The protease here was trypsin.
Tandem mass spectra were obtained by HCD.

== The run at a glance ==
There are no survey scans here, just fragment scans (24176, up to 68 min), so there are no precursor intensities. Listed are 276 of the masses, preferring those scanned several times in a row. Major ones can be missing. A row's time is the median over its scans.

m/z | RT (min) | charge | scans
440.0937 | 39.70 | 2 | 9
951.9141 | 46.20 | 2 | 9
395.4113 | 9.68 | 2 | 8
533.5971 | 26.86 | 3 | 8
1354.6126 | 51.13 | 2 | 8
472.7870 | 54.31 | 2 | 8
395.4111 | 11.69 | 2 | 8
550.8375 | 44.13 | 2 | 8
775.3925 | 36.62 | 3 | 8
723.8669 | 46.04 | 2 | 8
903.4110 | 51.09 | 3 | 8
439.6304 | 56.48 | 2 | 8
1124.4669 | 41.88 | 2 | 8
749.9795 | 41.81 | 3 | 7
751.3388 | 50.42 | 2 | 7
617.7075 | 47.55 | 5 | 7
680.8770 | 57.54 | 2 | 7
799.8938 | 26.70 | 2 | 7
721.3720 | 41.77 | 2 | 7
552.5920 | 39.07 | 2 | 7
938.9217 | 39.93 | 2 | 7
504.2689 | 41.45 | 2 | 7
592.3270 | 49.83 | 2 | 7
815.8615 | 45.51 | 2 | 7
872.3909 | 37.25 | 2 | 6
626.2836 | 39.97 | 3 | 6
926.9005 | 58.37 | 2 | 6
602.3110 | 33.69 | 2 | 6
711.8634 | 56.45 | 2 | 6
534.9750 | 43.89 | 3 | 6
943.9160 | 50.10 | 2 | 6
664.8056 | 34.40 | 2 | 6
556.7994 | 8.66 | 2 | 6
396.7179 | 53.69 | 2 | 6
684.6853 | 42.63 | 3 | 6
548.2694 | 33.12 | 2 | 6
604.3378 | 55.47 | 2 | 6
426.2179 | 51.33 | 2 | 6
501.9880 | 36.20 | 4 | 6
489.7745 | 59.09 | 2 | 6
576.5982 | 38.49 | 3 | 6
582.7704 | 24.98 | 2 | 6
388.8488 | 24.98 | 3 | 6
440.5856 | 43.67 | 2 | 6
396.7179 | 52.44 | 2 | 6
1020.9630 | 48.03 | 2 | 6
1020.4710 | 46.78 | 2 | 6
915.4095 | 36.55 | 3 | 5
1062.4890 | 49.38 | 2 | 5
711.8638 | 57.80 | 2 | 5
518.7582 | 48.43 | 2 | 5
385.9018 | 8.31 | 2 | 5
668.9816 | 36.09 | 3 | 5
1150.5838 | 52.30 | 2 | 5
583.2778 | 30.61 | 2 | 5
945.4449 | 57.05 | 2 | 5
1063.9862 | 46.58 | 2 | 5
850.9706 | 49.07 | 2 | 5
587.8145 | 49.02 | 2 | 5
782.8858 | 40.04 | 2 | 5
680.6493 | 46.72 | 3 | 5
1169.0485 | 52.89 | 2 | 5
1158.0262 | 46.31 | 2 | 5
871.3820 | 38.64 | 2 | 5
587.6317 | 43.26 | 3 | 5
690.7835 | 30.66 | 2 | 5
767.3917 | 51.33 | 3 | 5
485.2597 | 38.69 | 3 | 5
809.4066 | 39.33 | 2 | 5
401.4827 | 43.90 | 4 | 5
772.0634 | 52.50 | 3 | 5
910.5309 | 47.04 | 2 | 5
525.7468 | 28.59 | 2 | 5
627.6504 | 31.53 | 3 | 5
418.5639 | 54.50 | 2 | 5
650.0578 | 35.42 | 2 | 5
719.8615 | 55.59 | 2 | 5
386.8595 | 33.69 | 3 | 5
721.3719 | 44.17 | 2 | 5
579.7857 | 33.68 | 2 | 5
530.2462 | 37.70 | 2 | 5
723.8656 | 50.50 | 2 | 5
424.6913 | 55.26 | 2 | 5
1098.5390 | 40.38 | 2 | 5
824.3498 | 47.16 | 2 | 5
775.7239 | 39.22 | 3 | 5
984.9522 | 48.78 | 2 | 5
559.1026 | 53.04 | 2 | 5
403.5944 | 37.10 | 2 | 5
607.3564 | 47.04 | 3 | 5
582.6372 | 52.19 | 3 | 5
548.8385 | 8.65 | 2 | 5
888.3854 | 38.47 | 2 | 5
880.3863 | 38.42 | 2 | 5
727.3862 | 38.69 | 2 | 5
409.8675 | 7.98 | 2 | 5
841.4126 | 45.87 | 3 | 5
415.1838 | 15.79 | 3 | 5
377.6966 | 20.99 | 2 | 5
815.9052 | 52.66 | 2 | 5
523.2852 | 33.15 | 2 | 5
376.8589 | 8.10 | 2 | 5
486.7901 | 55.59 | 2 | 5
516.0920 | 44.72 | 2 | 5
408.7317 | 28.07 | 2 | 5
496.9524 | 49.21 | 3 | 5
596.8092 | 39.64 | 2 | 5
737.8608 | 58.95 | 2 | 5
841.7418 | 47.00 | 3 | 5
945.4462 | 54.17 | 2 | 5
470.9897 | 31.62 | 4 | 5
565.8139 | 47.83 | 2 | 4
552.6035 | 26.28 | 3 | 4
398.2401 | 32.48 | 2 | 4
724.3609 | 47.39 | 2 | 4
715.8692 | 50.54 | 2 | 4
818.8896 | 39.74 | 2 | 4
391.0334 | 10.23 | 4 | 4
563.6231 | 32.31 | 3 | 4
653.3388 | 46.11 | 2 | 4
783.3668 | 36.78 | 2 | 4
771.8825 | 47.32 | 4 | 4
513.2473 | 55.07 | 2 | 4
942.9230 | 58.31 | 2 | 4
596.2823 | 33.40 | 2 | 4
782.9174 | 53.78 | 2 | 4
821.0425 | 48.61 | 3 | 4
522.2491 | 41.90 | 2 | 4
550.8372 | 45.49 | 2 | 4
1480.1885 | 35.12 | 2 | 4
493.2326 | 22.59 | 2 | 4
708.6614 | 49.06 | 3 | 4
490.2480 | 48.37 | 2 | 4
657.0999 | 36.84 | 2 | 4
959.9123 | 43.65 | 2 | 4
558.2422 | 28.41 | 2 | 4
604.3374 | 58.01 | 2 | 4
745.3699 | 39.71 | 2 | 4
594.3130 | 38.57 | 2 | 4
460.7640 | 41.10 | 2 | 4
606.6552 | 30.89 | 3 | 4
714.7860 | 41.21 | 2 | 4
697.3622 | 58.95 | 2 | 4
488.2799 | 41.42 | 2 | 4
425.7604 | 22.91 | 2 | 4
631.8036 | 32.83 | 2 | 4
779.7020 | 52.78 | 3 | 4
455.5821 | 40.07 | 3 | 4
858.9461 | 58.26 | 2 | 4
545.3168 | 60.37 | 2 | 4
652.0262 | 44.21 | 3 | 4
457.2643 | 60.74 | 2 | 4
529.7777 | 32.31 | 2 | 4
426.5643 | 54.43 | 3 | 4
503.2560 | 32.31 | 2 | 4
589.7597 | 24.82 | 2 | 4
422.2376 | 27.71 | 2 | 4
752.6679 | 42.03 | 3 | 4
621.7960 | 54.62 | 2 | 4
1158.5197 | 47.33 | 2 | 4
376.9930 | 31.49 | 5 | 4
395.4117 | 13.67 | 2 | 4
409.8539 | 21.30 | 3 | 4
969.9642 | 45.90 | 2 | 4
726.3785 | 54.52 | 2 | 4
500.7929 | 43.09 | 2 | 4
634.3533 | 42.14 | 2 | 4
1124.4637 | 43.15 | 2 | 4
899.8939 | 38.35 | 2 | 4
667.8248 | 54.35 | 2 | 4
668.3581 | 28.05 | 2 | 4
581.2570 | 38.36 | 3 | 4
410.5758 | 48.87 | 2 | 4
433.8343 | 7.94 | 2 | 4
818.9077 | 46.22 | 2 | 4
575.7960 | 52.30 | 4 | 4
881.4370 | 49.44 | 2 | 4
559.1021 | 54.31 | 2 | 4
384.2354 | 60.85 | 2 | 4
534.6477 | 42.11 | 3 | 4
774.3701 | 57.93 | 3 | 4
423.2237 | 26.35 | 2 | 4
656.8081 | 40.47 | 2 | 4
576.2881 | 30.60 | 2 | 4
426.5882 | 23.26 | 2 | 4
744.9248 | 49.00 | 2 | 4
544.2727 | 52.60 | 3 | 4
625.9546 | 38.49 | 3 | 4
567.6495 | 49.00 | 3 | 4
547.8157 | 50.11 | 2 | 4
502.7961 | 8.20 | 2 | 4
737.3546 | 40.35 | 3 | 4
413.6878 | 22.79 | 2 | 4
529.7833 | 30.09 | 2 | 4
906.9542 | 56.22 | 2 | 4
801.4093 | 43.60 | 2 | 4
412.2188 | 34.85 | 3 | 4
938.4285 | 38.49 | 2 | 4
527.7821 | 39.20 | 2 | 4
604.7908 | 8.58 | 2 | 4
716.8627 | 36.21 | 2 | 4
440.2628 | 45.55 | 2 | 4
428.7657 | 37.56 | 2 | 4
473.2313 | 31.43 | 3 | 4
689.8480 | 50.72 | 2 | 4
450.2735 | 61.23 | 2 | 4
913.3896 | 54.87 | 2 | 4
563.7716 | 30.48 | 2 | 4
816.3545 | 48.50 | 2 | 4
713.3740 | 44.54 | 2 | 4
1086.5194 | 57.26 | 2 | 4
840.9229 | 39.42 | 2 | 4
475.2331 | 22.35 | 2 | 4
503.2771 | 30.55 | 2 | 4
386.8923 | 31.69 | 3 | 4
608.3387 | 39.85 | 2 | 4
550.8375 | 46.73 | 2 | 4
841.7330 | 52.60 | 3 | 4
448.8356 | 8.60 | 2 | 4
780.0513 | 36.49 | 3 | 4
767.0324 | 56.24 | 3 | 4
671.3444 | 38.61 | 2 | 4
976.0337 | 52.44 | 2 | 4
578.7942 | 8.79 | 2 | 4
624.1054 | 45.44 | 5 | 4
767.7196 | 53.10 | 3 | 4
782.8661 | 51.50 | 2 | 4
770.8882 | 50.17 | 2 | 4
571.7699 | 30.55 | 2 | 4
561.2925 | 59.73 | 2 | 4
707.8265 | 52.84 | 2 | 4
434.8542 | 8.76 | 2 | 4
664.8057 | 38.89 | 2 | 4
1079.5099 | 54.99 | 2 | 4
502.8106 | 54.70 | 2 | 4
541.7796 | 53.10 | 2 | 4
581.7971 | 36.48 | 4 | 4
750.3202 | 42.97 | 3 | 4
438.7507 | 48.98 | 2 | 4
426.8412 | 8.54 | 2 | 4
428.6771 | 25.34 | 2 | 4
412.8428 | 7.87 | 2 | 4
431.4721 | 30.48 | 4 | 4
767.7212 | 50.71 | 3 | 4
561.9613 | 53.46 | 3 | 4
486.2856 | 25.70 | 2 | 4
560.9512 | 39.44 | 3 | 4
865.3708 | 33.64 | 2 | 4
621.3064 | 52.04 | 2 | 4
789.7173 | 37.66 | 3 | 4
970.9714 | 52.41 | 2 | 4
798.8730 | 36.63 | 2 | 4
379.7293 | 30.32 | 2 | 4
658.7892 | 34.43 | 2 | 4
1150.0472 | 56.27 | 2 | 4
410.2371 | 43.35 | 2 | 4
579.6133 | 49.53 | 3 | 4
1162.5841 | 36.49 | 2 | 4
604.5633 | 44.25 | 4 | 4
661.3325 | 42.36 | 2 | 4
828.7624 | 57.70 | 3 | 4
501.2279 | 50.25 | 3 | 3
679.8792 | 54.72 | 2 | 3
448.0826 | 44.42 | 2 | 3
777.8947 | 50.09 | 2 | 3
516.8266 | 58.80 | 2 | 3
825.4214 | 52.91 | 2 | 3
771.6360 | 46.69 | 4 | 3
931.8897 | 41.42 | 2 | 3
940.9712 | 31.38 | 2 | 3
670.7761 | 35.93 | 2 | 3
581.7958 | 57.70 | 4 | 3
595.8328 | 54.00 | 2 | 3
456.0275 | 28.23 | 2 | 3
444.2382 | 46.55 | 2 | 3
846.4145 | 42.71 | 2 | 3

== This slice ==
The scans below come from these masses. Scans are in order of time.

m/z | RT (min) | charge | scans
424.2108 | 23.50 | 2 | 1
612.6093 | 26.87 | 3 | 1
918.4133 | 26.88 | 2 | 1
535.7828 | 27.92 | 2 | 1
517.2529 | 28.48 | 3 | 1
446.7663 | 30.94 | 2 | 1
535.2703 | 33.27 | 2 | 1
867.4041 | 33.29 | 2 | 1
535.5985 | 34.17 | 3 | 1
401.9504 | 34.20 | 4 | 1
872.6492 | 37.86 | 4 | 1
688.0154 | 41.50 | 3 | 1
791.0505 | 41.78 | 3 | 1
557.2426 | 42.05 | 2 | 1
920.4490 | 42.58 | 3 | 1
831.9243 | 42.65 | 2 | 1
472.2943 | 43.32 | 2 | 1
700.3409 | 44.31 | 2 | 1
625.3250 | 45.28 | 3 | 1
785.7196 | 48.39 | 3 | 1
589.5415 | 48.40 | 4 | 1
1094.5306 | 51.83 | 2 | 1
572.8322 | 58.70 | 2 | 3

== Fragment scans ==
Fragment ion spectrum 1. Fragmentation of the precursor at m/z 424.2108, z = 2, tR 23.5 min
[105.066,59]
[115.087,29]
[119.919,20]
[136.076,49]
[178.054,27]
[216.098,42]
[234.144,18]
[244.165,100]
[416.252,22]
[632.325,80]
Peaks accounted for:
| m/z | ion |
|---|---|
| 216.098 | b2 |
| 244.165 | y2 |
| 416.252 | y4 |
| 632.325 | y6 |
Likeliest peptide: SQSETAPK (0.90)

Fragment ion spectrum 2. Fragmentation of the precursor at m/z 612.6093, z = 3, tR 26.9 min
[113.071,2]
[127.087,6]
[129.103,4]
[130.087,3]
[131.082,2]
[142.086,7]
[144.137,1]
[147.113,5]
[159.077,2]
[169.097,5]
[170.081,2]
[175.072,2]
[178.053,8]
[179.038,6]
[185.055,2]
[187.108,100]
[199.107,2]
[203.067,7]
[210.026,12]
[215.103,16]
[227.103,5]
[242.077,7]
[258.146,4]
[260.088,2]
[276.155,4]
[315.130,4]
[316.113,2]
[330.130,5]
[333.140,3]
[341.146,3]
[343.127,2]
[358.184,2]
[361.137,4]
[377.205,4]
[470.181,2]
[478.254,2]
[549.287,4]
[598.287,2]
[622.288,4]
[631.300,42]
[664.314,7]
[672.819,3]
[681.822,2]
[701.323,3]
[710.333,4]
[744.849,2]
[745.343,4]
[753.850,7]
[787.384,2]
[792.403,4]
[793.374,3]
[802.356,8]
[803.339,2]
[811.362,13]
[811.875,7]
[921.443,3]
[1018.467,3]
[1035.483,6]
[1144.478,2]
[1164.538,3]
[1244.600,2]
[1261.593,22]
Peaks accounted for:
| m/z | ion |
|---|---|
| 129.103 | y1-H2O |
| 130.087 | y1-NH3 |
| 131.082 | internal GT-CO |
| 147.113 | y1 |
| 159.077 | internal GT |
| 175.072 | internal DS-CO |
| 185.055 | internal DS-H2O |
| 187.108 | a2 |
| 199.107 | internal TP |
| 203.067 | internal DS |
| 215.103 | b2 |
| 227.103 | internal PE |
| 242.077 | internal DSG-H2O |
| 258.146 | y2-H2O |
| 260.088 | internal DSG |
| 276.155 | y2 |
| 330.130 | b3 |
| 341.146 | internal PEN |
| 361.137 | internal DSGT |
| 377.205 | y3 |
| 478.254 | y4 |
| 549.287 | y5 |
| 598.287 | internal PENEK |
| 622.288 | y11-H2O^2+ |
| 631.300 | y11^2+ |
| 664.314 | y6 |
| 672.819 | y12-H2O^2+ |
| 681.822 | y12^2+ |
| 701.323 | y13-H2O^2+ |
| 710.333 | y13^2+ |
| 744.849 | y14-H2O^2+ |
| 745.343 | y14-NH3^2+ |
| 753.850 | y14^2+ |
| 792.403 | y7 |
| 802.356 | y15-H2O^2+ |
| 811.362 | y15^2+ |
| 1018.467 | y9-NH3 |
| 1164.538 | y10 |
| 1261.593 | y11 |
Likeliest peptide: DVDSGTPENEKDATTEK (0.99)

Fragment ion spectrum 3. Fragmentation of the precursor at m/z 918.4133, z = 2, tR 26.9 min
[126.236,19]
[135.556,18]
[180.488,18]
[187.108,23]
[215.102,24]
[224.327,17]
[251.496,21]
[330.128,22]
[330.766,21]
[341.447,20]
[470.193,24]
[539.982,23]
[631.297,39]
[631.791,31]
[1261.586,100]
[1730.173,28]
Same neutral mass as scan 2, at another charge and at about the same time. Recurring here: scan 2's b2, b3, y11 and y11^2+.
Peaks accounted for:
| m/z | ion |
|---|---|
| 187.108 | a2 |
| 215.102 | b2 |
| 330.128 | b3 |
| 631.297 | y11^2+ |
| 1261.586 | y11 |
Likeliest peptide: DVDSGTPENEKDATTEK (0.60); else anything else (0.40)

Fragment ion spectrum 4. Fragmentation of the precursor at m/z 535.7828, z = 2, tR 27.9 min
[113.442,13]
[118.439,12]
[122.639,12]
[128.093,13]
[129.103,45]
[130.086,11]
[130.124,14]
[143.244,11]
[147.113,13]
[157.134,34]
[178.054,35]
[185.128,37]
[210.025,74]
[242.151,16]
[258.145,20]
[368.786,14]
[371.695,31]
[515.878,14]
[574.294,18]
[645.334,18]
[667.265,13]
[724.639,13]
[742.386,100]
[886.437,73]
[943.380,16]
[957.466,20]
Peaks accounted for:
| m/z | ion |
|---|---|
| 157.134 | a2 |
| 185.128 | b2 |
| 242.151 | b3 |
| 371.695 | y7^2+ |
| 574.294 | y5 |
| 645.334 | y6 |
| 742.386 | y7 |
| 886.437 | y9 |
| 957.466 | y10 |
Likeliest peptide: LAGSPAAQAER (0.99)

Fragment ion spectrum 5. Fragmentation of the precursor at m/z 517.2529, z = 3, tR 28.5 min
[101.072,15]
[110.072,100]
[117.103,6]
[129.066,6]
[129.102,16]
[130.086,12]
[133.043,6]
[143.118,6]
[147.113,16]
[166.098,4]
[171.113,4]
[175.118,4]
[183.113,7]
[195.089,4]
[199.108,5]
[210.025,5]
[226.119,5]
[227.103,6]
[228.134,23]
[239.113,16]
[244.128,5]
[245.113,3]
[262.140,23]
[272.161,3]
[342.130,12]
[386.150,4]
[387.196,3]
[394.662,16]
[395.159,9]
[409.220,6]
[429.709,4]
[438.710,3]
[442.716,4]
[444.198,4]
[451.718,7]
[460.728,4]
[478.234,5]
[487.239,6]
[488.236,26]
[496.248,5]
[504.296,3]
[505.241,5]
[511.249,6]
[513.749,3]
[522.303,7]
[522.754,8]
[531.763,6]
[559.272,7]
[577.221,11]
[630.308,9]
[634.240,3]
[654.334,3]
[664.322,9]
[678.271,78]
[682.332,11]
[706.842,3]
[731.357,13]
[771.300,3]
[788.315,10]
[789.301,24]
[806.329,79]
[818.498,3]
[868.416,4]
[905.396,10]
Peaks accounted for:
| m/z | ion |
|---|---|
| 110.072 | imm(H) |
| 129.102 | y1-H2O |
| 130.086 | y1-NH3 |
| 133.043 | imm(C(cam)) |
| 143.118 | internal GL-CO |
| 147.113 | y1 |
| 171.113 | internal GL |
| 199.108 | internal PE-CO |
| 227.103 | internal PE |
| 239.113 | b2 |
| 244.128 | y2-H2O |
| 245.113 | y2-NH3 |
| 262.140 | y2 |
| 272.161 | internal TGL |
| 342.130 | internal PED |
| 409.220 | b4 |
| 451.718 | b8-H2O^2+ |
| 460.728 | b8^2+ |
| 487.239 | b9-H2O^2+ |
| 488.236 | y4 |
| 496.248 | b9^2+ |
| 504.296 | b5-H2O |
| 511.249 | precursor-H2O^3+ |
| 522.303 | b5 |
| 522.754 | b10-H2O^2+ |
| 531.763 | b10^2+ |
| 559.272 | y5 |
| 630.308 | y6 |
| 664.322 | b6-H2O |
| 682.332 | b6 |
| 706.842 | y13^2+ |
| 731.357 | y7 |
| 868.416 | y8 |
Likeliest peptide: HTGLLC[+57.0215]HTAAPEDK (0.99)

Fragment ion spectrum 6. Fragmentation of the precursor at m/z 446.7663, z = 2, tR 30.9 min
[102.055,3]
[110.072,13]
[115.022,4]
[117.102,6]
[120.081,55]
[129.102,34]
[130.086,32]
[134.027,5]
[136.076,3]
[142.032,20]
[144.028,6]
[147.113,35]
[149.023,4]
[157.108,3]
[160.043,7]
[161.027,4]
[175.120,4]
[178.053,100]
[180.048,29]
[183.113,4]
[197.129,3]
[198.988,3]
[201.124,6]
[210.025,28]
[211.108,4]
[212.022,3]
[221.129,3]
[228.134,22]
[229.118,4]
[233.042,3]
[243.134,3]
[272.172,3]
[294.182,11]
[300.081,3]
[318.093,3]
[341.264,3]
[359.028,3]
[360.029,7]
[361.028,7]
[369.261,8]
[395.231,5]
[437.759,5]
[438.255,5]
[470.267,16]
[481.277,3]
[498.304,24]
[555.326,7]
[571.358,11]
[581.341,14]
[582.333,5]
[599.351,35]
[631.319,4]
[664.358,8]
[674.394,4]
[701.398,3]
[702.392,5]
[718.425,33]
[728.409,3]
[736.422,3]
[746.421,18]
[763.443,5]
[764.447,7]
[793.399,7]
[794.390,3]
Peaks accounted for:
| m/z | ion |
|---|---|
| 102.055 | imm(E) |
| 120.081 | imm(F) |
| 129.102 | y1-H2O |
| 130.086 | y1-NH3 |
| 147.113 | y1 |
| 201.124 | internal VE-CO |
| 211.108 | internal VE-H2O |
| 229.118 | internal VE |
| 294.182 | y2 |
| 341.264 | a3 |
| 369.261 | b3 |
| 395.231 | y3 |
| 437.759 | precursor-H2O^2+ |
| 438.255 | precursor-NH3^2+ |
| 481.277 | b4-NH3 |
| 498.304 | b4 |
| 571.358 | a5 |
| 581.341 | b5-H2O |
| 599.351 | b5 |
| 718.425 | a6 |
| 728.409 | b6-H2O |
| 736.422 | y6 |
| 746.421 | b6 |
Likeliest peptide: RLVETFK (0.99)

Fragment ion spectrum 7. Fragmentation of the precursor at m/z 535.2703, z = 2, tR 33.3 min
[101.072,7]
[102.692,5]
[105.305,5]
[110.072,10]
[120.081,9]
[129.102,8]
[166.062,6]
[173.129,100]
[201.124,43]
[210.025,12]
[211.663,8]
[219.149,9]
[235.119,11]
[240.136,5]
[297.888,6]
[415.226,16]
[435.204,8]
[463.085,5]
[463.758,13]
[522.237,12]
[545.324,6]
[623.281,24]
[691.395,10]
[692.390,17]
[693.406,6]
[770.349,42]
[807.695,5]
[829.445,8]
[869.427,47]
Peaks accounted for:
| m/z | ion |
|---|---|
| 101.072 | imm(Q) |
| 120.081 | imm(F) |
| 129.102 | y1-H2O |
| 173.129 | a2 |
| 201.124 | b2 |
| 435.204 | y3 |
| 522.237 | y4 |
| 623.281 | y5 |
| 770.349 | y6 |
| 869.427 | y7 |
Likeliest peptide: TVVFTSC[+57.0215]QK (0.99)

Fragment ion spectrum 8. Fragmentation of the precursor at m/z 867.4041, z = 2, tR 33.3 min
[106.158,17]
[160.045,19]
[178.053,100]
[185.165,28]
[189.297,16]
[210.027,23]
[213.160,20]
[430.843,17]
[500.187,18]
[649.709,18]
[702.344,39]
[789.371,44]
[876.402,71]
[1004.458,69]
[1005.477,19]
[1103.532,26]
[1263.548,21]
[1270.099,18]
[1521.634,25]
Peaks accounted for:
| m/z | ion |
|---|---|
| 185.165 | a2 |
| 213.160 | b2 |
| 702.344 | y6 |
| 789.371 | y7 |
| 876.402 | y8 |
| 1004.458 | y9 |
| 1103.532 | y10 |
| 1263.548 | y11 |
| 1521.634 | y13 |
Likeliest peptide: IVEEC[+57.0215]VQSSPETAER (0.99)

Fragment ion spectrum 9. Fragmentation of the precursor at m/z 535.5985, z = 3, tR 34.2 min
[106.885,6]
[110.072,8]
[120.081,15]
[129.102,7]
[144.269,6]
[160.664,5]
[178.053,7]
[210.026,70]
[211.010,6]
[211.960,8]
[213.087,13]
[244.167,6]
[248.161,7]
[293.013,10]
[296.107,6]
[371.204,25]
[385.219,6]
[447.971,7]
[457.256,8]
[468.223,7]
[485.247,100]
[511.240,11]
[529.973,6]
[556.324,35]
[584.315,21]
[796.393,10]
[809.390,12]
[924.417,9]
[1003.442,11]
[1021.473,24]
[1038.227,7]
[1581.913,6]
Peaks accounted for:
| m/z | ion |
|---|---|
| 110.072 | imm(H) |
| 120.081 | b2-NH3^2+ |
| 129.102 | y1-H2O |
| 213.087 | internal PD |
| 248.161 | y2 |
| 371.204 | b3 |
| 385.219 | y3 |
| 468.223 | b4-NH3 |
| 485.247 | b4 |
| 511.240 | y8^2+ |
| 556.324 | a5 |
| 584.315 | b5 |
| 796.393 | b7 |
| 809.390 | y6 |
| 924.417 | y7 |
| 1021.473 | y8 |
Likeliest peptide: RVDNVPDFNYHTK (0.99)

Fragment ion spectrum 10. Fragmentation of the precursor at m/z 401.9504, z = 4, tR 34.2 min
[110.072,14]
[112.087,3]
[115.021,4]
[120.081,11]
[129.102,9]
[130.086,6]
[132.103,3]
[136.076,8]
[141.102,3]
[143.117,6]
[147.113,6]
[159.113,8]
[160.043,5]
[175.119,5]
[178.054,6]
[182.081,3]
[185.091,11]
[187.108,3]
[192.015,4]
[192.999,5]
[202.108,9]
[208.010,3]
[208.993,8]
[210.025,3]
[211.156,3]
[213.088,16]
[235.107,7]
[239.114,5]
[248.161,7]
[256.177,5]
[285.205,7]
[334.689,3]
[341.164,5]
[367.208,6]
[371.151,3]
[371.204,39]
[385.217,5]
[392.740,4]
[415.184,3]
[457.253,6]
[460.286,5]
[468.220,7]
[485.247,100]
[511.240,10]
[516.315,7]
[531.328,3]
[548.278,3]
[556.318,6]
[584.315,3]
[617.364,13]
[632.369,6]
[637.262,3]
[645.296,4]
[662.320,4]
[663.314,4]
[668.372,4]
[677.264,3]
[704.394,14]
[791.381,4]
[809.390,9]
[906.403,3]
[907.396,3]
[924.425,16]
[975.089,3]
Same neutral mass as scan 9, in a different charge state and at about the same time. Recurring here: that scan's b3, b4, b5, y2, y3, y6, y7 and y8^2+.
Peaks accounted for:
| m/z | ion |
|---|---|
| 110.072 | imm(H) |
| 112.087 | imm(R-NH3) |
| 120.081 | b2-NH3^2+ |
| 129.102 | y1-H2O |
| 130.086 | y1-NH3 |
| 136.076 | imm(Y) |
| 147.113 | y1 |
| 185.091 | internal PD-CO |
| 213.088 | internal PD |
| 239.114 | internal HT |
| 248.161 | y2 |
| 256.177 | b2 |
| 341.164 | y8^3+ |
| 367.208 | y3-H2O |
| 371.204 | b3 |
| 385.217 | y3 |
| 457.253 | a4 |
| 468.220 | b4-NH3 |
| 485.247 | b4 |
| 511.240 | y8^2+ |
| 548.278 | y4 |
| 556.318 | a5 |
| 584.315 | b5 |
| 637.262 | internal PDFNY |
| 645.296 | y5-NH3 |
| 662.320 | y5 |
| 791.381 | y6-H2O |
| 809.390 | y6 |
| 906.403 | y7-H2O |
| 907.396 | y7-NH3 |
| 924.425 | y7 |
Likeliest peptide: RVDNVPDFNYHTK (0.99)

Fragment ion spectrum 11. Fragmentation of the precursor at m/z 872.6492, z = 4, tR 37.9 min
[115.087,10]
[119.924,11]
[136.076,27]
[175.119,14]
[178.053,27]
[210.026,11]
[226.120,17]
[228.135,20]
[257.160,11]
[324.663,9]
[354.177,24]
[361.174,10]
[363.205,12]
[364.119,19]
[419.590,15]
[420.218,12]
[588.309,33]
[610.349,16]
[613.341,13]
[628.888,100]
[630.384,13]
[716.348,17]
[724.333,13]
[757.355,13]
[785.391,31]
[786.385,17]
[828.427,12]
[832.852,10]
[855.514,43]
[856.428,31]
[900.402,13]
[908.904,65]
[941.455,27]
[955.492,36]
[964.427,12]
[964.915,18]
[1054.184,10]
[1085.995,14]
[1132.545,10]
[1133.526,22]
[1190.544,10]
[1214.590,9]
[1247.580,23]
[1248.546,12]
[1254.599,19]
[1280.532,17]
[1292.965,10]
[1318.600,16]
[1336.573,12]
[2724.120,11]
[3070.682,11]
Peaks accounted for:
| m/z | ion |
|---|---|
| 175.119 | y1 |
| 354.177 | internal PQQ |
| 364.119 | internal TM[+15.9949]D |
| 757.355 | b7 |
| 828.427 | a8 |
| 856.428 | b8 |
| 900.402 | y16-NH3^2+ |
| 908.904 | y16^2+ |
| 941.455 | y8 |
| 955.492 | b9 |
| 964.427 | y17-NH3^2+ |
| 1214.590 | y10 |
| 1254.599 | b12-CH4SO |
| 1318.600 | b12 |
Likeliest peptide: RPSNNTSVVTM[+15.9949]DPQQPGDFADC[+57.0215]ISNQHTAQR (0.90)

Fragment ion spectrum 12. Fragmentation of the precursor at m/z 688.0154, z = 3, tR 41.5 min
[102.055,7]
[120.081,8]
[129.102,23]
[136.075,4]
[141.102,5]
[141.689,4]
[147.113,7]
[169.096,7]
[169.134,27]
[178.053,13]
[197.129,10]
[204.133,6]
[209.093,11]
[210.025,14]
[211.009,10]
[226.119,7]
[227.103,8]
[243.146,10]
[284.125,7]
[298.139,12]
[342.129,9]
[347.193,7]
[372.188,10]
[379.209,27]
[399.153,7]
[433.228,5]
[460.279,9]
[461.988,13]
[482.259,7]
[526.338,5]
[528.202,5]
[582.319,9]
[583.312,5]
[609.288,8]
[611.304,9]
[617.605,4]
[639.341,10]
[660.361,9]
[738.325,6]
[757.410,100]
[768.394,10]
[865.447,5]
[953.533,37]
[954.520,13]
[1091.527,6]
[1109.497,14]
Peaks accounted for:
| m/z | ion |
|---|---|
| 102.055 | imm(E) |
| 129.102 | y1-H2O |
| 141.102 | internal PA-CO |
| 147.113 | y1 |
| 169.096 | internal PA |
| 169.134 | internal PV-CO |
| 197.129 | internal PV |
| 209.093 | internal EP-H2O |
| 226.119 | b2-NH3 |
| 227.103 | internal EP |
| 243.146 | b2 |
| 284.125 | internal GPE |
| 298.139 | internal PAE |
| 342.129 | internal PED |
| 347.193 | y3 |
| 372.188 | b3 |
| 379.209 | y7^2+ |
| 399.153 | internal GPED |
| 433.228 | b8^2+ |
| 460.279 | y4 |
| 482.259 | internal PAELA |
| 582.319 | b5 |
| 609.288 | internal PLGPED |
| 611.304 | internal PAELAE |
| 639.341 | b6 |
| 660.361 | y6 |
| 757.410 | y7 |
| 865.447 | b8 |
| 953.533 | y9 |
| 1109.497 | b10 |
Likeliest peptide: NKEPLGPEDEPVPAELAEK (0.99)

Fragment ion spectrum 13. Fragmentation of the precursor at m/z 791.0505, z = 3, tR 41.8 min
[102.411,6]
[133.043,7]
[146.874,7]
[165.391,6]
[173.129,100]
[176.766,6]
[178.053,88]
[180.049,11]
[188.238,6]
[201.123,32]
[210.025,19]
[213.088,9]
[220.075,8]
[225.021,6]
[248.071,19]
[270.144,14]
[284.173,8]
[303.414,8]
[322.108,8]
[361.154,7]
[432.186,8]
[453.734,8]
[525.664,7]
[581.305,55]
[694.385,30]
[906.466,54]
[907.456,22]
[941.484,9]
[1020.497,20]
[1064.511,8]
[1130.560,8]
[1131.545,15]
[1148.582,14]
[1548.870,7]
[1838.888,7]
Peaks accounted for:
| m/z | ion |
|---|---|
| 133.043 | imm(C(cam)) |
| 173.129 | a2 |
| 201.123 | b2 |
| 213.088 | internal N[+0.9840]P |
| 220.075 | internal SC[+57.0215]-CO |
| 248.071 | internal SC[+57.0215] |
| 270.144 | b3-H2O |
| 284.173 | y2 |
| 322.108 | internal SSM[+15.9949] |
| 361.154 | internal LSC[+57.0215] |
| 453.734 | y8^2+ |
| 581.305 | y5 |
| 694.385 | y6 |
| 906.466 | y8 |
| 1131.545 | y10-H2O |
Likeliest peptide: SLSC[+57.0215]LASSM[+15.9949]IRQN[+0.9840]PDLPEAHK (0.70); else SLSC[+57.0215]LASSM[+15.9949]IRQ[+0.9840]NPDLPEAHK (0.10); else SLSC[+57.0215]LASSM[+15.9949]IRQNPDLPEAHK isolated at M+1 (0.05)

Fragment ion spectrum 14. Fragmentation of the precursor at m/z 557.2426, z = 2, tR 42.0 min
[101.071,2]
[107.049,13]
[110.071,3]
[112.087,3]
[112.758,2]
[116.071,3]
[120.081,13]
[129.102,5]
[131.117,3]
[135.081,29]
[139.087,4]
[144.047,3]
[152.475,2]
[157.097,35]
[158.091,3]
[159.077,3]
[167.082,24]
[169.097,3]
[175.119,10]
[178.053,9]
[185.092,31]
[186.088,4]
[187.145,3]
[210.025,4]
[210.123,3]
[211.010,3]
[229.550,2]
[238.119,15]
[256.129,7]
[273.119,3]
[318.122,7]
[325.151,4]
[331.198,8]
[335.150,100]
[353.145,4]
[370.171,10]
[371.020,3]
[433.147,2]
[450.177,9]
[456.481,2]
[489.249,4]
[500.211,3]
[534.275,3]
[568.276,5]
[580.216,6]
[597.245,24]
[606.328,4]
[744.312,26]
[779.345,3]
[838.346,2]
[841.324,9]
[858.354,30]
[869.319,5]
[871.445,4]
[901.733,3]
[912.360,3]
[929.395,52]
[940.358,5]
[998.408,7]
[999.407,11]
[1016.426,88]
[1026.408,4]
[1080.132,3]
Peaks accounted for:
| m/z | ion |
|---|---|
| 112.087 | imm(R-NH3) |
| 120.081 | imm(F) |
| 157.097 | a2 |
| 158.091 | y1-NH3 |
| 159.077 | internal SA |
| 167.082 | b2-H2O |
| 175.119 | y1 |
| 185.092 | b2 |
| 186.088 | internal AN |
| 238.119 | b3-H2O |
| 256.129 | b3 |
| 273.119 | internal SAN |
| 318.122 | y2-NH3 |
| 335.150 | y2 |
| 353.145 | b4-NH3 |
| 370.171 | b4 |
| 433.147 | y3-NH3 |
| 450.177 | y3 |
| 500.211 | b5-NH3 |
| 580.216 | y4-NH3 |
| 597.245 | y4 |
| 744.312 | y5 |
| 841.324 | y6-NH3 |
| 858.354 | y6 |
| 912.360 | y7-NH3 |
| 929.395 | y7 |
| 998.408 | y8-H2O |
| 999.407 | y8-NH3 |
| 1016.426 | y8 |
Likeliest peptide: PSANFFDC[+57.0215]R (0.99)

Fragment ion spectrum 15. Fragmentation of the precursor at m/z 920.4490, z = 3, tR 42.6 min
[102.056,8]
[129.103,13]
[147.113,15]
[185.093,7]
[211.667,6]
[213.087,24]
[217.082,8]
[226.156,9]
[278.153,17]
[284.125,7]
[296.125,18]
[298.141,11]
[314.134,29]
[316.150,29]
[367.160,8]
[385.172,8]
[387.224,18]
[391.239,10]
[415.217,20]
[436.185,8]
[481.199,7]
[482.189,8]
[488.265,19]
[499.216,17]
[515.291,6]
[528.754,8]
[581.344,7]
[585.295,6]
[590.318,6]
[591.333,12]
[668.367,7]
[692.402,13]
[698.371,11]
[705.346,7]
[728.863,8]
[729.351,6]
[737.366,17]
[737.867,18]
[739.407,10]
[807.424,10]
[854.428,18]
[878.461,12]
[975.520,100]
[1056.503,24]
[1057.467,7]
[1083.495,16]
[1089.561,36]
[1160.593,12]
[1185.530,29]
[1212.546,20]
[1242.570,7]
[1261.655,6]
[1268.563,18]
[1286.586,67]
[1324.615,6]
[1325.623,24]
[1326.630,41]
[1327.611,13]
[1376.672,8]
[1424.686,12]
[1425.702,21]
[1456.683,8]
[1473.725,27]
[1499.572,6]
Peaks accounted for:
| m/z | ion |
|---|---|
| 102.056 | imm(E) |
| 129.103 | y1-H2O |
| 147.113 | y1 |
| 185.093 | internal PD-CO |
| 213.087 | internal PD |
| 217.082 | internal DT |
| 226.156 | b2 |
| 278.153 | y2 |
| 284.125 | internal PAD |
| 296.125 | internal TPD-H2O |
| 314.134 | internal TPD |
| 385.172 | internal PDTA |
| 391.239 | y3 |
| 488.265 | y9^2+ |
| 499.216 | internal PDTAN |
| 528.754 | b10^2+ |
| 581.344 | b5 |
| 668.367 | b6 |
| 692.402 | y6 |
| 728.863 | y14-NH3^2+ |
| 737.366 | y14^2+ |
| 737.867 | y14^2+ M+1 |
| 739.407 | b7 |
| 807.424 | y7 |
| 854.428 | b8 |
| 878.461 | y8 |
| 975.520 | y9 |
| 1056.503 | b10 |
| 1089.561 | y10 |
| 1160.593 | y11 |
| 1185.530 | b11 |
| 1261.655 | y12 |
| 1268.563 | b12-H2O |
| 1286.586 | b12 |
| 1376.672 | y13 |
| 1456.683 | y14-NH3 |
| 1473.725 | y14 |
Likeliest peptide: KPLNQSADSDETPDTANPADTSLLMK (0.90)

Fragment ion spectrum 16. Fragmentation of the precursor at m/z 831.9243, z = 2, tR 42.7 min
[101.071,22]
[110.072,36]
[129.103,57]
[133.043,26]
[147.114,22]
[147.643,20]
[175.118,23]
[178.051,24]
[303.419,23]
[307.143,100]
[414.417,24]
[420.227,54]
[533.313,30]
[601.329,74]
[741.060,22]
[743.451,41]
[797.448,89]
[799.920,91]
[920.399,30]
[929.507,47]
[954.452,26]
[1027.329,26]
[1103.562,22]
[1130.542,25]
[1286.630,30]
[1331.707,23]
Peaks accounted for:
| m/z | ion |
|---|---|
| 129.103 | y1-H2O |
| 133.043 | imm(C(cam)) |
| 147.114 | y1 |
| 307.143 | y2 |
| 420.227 | y3 |
| 533.313 | y4 |
| 743.451 | y6 |
| 920.399 | b8 |
| 929.507 | y8 |
| 1130.542 | b10 |
Likeliest peptide: KM[+15.9949]TDEIGEPILLC[+57.0215]K (0.90)

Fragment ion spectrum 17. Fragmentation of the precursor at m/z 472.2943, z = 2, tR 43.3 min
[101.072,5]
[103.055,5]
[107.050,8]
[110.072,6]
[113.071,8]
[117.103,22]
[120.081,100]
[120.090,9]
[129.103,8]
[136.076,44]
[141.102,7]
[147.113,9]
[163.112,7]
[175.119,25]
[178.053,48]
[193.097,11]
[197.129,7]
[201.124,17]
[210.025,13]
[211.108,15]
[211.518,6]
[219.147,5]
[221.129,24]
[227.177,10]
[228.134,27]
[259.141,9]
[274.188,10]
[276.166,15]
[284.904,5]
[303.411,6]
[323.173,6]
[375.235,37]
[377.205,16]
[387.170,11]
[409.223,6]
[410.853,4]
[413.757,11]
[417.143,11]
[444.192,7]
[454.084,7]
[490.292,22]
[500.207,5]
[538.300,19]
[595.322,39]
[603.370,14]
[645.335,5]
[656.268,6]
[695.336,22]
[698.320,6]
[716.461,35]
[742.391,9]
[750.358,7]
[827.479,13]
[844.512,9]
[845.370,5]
Peaks accounted for:
| m/z | ion |
|---|---|
| 101.072 | imm(Q) |
| 129.103 | y1-H2O |
| 147.113 | y1 |
| 211.108 | b2-NH3 |
| 228.134 | b2 |
| 377.205 | y3 |
| 413.757 | y7-H2O^2+ |
| 490.292 | y4 |
| 603.370 | y5 |
| 716.461 | y6 |
| 827.479 | y7-NH3 |
| 844.512 | y7 |
Likeliest peptide: VQLLLTEK (0.95)

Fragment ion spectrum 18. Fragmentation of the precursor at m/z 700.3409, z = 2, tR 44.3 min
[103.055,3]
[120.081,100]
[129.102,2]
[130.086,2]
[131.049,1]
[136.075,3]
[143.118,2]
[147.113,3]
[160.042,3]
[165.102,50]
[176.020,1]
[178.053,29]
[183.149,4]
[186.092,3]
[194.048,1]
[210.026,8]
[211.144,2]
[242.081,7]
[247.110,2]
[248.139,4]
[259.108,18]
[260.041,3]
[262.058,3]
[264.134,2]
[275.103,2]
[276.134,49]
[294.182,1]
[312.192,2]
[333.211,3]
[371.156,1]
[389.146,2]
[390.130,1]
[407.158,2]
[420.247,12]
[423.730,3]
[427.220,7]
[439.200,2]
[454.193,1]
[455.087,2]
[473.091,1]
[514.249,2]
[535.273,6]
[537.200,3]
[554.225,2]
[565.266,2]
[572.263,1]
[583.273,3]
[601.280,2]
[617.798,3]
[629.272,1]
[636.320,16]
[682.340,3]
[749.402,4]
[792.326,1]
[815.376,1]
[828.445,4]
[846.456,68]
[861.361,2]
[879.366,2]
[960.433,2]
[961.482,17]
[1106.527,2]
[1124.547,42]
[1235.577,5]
Peaks accounted for:
| m/z | ion |
|---|---|
| 120.081 | imm(F) |
| 129.102 | y1-H2O |
| 130.086 | y1-NH3 |
| 136.075 | imm(Y) |
| 147.113 | y1 |
| 183.149 | internal PI-CO |
| 211.144 | internal PI |
| 248.139 | a2 |
| 259.108 | b2-NH3 |
| 276.134 | b2 |
| 294.182 | internal PIT-H2O |
| 312.192 | internal PIT |
| 333.211 | y3 |
| 407.158 | internal QYD |
| 420.247 | y4 |
| 423.730 | y8^2+ |
| 427.220 | internal DPIT |
| 439.200 | b3 |
| 514.249 | internal PITDS |
| 535.273 | y5 |
| 537.200 | b4-NH3 |
| 554.225 | b4 |
| 601.280 | internal PITDSS |
| 617.798 | y11-H2O^2+ |
| 636.320 | y6 |
| 749.402 | y7 |
| 828.445 | y8-H2O |
| 846.456 | y8 |
| 961.482 | y9 |
| 1106.527 | y10-H2O |
| 1124.547 | y10 |
Likeliest peptide: FQYDPITDSSVK (0.99)

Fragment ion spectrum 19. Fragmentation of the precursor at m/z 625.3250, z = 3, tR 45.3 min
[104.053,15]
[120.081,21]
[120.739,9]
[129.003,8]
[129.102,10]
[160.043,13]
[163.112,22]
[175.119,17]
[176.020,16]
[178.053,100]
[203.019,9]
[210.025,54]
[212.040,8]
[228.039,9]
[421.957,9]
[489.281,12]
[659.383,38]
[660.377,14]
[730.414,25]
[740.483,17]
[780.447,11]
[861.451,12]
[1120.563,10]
Peaks accounted for:
| m/z | ion |
|---|---|
| 104.053 | imm(M) |
| 120.081 | imm(F) |
| 175.119 | y1 |
| 489.281 | y4 |
| 659.383 | y6 |
| 730.414 | y7 |
| 861.451 | y8 |
| 1120.563 | y11 |
Likeliest peptide: SPVFSHVSATMAGLNTVR (0.90)

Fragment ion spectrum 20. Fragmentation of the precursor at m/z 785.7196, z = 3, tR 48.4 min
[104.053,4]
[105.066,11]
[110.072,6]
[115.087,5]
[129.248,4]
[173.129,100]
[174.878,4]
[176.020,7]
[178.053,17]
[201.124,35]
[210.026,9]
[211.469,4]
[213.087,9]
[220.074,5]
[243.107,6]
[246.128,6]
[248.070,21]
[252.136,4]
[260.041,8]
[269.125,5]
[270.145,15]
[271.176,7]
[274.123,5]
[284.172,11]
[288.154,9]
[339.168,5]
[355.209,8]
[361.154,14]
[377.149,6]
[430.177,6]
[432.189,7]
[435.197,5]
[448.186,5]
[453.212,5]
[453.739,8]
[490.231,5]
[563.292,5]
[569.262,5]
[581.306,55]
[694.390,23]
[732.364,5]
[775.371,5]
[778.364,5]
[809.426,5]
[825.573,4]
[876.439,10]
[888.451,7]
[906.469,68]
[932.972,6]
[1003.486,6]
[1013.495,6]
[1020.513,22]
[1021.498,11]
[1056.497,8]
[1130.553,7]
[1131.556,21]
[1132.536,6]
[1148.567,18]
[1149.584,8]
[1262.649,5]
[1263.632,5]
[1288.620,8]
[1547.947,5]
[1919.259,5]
Peaks accounted for:
| m/z | ion |
|---|---|
| 104.053 | imm(M) |
| 110.072 | imm(H) |
| 173.129 | a2 |
| 201.124 | b2 |
| 213.087 | internal N[+0.9840]P |
| 220.074 | internal SC[+57.0215]-CO |
| 246.128 | internal C[+57.0215]L-CO |
| 248.070 | internal SC[+57.0215] |
| 270.145 | b3-H2O |
| 274.123 | internal C[+57.0215]L |
| 284.172 | y2 |
| 288.154 | b3 |
| 355.209 | y3 |
| 361.154 | internal LSC[+57.0215] |
| 377.149 | internal ASSM |
| 430.177 | b4-H2O |
| 432.189 | internal SC[+57.0215]LA |
| 435.197 | internal PEAH |
| 448.186 | b4 |
| 453.739 | y8^2+ |
| 563.292 | y5-H2O |
| 581.306 | y5 |
| 694.390 | y6 |
| 888.451 | y8-H2O |
| 906.469 | y8 |
| 1003.486 | y9-H2O |
| 1021.498 | y9 |
| 1132.536 | y10-NH3 |
| 1288.620 | y11-NH3 |
Likeliest peptide: SLSC[+57.0215]LASSMIRQN[+0.9840]PDLPEAHK (0.55); else SLSC[+57.0215]LASSMIRQNPDLPEAHK isolated at M+1 (0.25); else SLSC[+57.0215]LASSMIRQ[+0.9840]NPDLPEAHK (0.10)

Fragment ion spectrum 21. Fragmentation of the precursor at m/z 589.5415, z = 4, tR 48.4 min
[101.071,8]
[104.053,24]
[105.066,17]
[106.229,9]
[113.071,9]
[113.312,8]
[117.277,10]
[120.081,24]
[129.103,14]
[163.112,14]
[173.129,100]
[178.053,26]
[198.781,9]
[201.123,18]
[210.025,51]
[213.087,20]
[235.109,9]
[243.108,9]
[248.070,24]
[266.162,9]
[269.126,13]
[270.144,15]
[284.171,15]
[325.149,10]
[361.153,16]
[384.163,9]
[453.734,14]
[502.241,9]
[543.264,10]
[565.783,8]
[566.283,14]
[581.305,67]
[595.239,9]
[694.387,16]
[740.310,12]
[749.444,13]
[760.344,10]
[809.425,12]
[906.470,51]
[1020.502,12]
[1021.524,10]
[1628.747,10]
Peaks accounted for:
| m/z | ion |
|---|---|
| 101.071 | imm(Q) |
| 104.053 | imm(M) |
| 129.103 | y1-H2O |
| 173.129 | a2 |
| 201.123 | b2 |
| 213.087 | internal N[+0.9840]P |
| 248.070 | internal SC[+57.0215] |
| 266.162 | y2-H2O |
| 270.144 | b3-H2O |
| 284.171 | y2 |
| 361.153 | internal LSC[+57.0215] |
| 453.734 | y8^2+ |
| 502.241 | y9-H2O^2+ |
| 543.264 | b5-H2O |
| 566.283 | y10-H2O^2+ |
| 581.305 | y5 |
| 694.387 | y6 |
| 809.425 | y7 |
| 906.470 | y8 |
Likeliest peptide: SLSC[+57.0215]LASSMIRQN[+0.9840]PDLPEAHK (0.65); else SLSC[+57.0215]LASSMIRQ[+0.9840]NPDLPEAHK (0.20); else anything else (0.15)

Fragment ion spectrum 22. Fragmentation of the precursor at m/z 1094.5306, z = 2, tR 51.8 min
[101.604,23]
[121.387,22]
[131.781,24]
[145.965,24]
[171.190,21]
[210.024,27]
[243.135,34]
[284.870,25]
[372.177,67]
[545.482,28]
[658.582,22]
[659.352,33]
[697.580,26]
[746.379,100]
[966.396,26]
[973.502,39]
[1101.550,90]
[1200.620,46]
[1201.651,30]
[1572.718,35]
Peaks accounted for:
| m/z | ion |
|---|---|
| 243.135 | b2 |
| 372.177 | b3 |
| 659.352 | y6 |
| 746.379 | y7 |
| 973.502 | y9 |
| 1101.550 | y10 |
| 1200.620 | y11 |
Likeliest peptide: IEEIMDQEVQNLSGGELQR (0.90)

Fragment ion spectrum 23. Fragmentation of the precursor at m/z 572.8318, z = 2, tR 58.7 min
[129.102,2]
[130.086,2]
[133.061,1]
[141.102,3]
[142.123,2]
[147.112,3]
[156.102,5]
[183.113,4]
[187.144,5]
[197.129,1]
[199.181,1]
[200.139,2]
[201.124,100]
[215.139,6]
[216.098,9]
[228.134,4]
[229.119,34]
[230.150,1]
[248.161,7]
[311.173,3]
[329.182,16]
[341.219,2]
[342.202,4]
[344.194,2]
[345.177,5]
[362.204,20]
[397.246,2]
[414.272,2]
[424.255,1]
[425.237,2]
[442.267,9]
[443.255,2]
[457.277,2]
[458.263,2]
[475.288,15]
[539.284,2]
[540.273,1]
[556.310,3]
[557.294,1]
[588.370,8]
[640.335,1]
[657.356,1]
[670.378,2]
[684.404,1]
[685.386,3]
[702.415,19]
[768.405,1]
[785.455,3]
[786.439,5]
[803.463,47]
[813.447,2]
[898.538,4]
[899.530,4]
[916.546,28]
Peaks accounted for:
| m/z | ion |
|---|---|
| 129.102 | y1-H2O |
| 130.086 | y1-NH3 |
| 147.112 | y1 |
| 187.144 | internal IT-CO |
| 197.129 | internal IT-H2O |
| 200.139 | internal NL-CO |
| 201.124 | a2 |
| 215.139 | internal IT |
| 216.098 | internal TN |
| 228.134 | internal NL |
| 229.119 | b2 |
| 230.150 | y2-H2O |
| 248.161 | y2 |
| 311.173 | internal ITN-H2O |
| 329.182 | internal ITN |
| 341.219 | internal NLL |
| 342.202 | b3 |
| 344.194 | y3-H2O |
| 345.177 | y3-NH3 |
| 362.204 | y3 |
| 425.237 | b4-H2O |
| 442.267 | internal IITN |
| 443.255 | b4 |
| 457.277 | y4-H2O |
| 458.263 | y4-NH3 |
| 475.288 | y4 |
| 539.284 | b5-H2O |
| 557.294 | b5 |
| 588.370 | y5 |
| 670.378 | b6 |
| 684.404 | y6-H2O |
| 685.386 | y6-NH3 |
| 702.415 | y6 |
| 785.455 | y7-H2O |
| 786.439 | y7-NH3 |
| 803.463 | y7 |
| 898.538 | y8-H2O |
| 916.546 | y8 |
Likeliest peptide: DIITNLLNTK (0.99)

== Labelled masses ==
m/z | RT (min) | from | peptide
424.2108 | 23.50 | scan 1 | SQSETAPK
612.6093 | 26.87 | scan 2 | DVDSGTPENEKDATTEK
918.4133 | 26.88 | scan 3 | DVDSGTPENEKDATTEK (uncertain)
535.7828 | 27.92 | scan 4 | LAGSPAAQAER
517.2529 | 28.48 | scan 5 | HTGLLC[+57.0215]HTAAPEDK
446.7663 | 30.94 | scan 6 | RLVETFK
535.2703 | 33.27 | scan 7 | TVVFTSC[+57.0215]QK
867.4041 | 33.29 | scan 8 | IVEEC[+57.0215]VQSSPETAER
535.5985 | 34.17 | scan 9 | RVDNVPDFNYHTK
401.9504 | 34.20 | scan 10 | RVDNVPDFNYHTK
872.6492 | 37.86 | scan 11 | RPSNNTSVVTM[+15.9949]DPQQPGDFADC[+57.0215]ISNQHTAQR
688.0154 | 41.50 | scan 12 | NKEPLGPEDEPVPAELAEK
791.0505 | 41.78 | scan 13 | SLSC[+57.0215]LASSM[+15.9949]IRQN[+0.9840]PDLPEAHK (uncertain)
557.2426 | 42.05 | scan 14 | PSANFFDC[+57.0215]R
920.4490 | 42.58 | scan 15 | KPLNQSADSDETPDTANPADTSLLMK
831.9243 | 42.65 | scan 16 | KM[+15.9949]TDEIGEPILLC[+57.0215]K
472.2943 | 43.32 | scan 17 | VQLLLTEK
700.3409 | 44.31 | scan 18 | FQYDPITDSSVK
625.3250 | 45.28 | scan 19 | SPVFSHVSATMAGLNTVR
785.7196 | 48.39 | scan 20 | SLSC[+57.0215]LASSMIRQN[+0.9840]PDLPEAHK (uncertain)
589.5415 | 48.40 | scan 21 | SLSC[+57.0215]LASSMIRQN[+0.9840]PDLPEAHK (uncertain)
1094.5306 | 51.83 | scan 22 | IEEIMDQEVQNLSGGELQR
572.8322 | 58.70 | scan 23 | DIITNLLNTK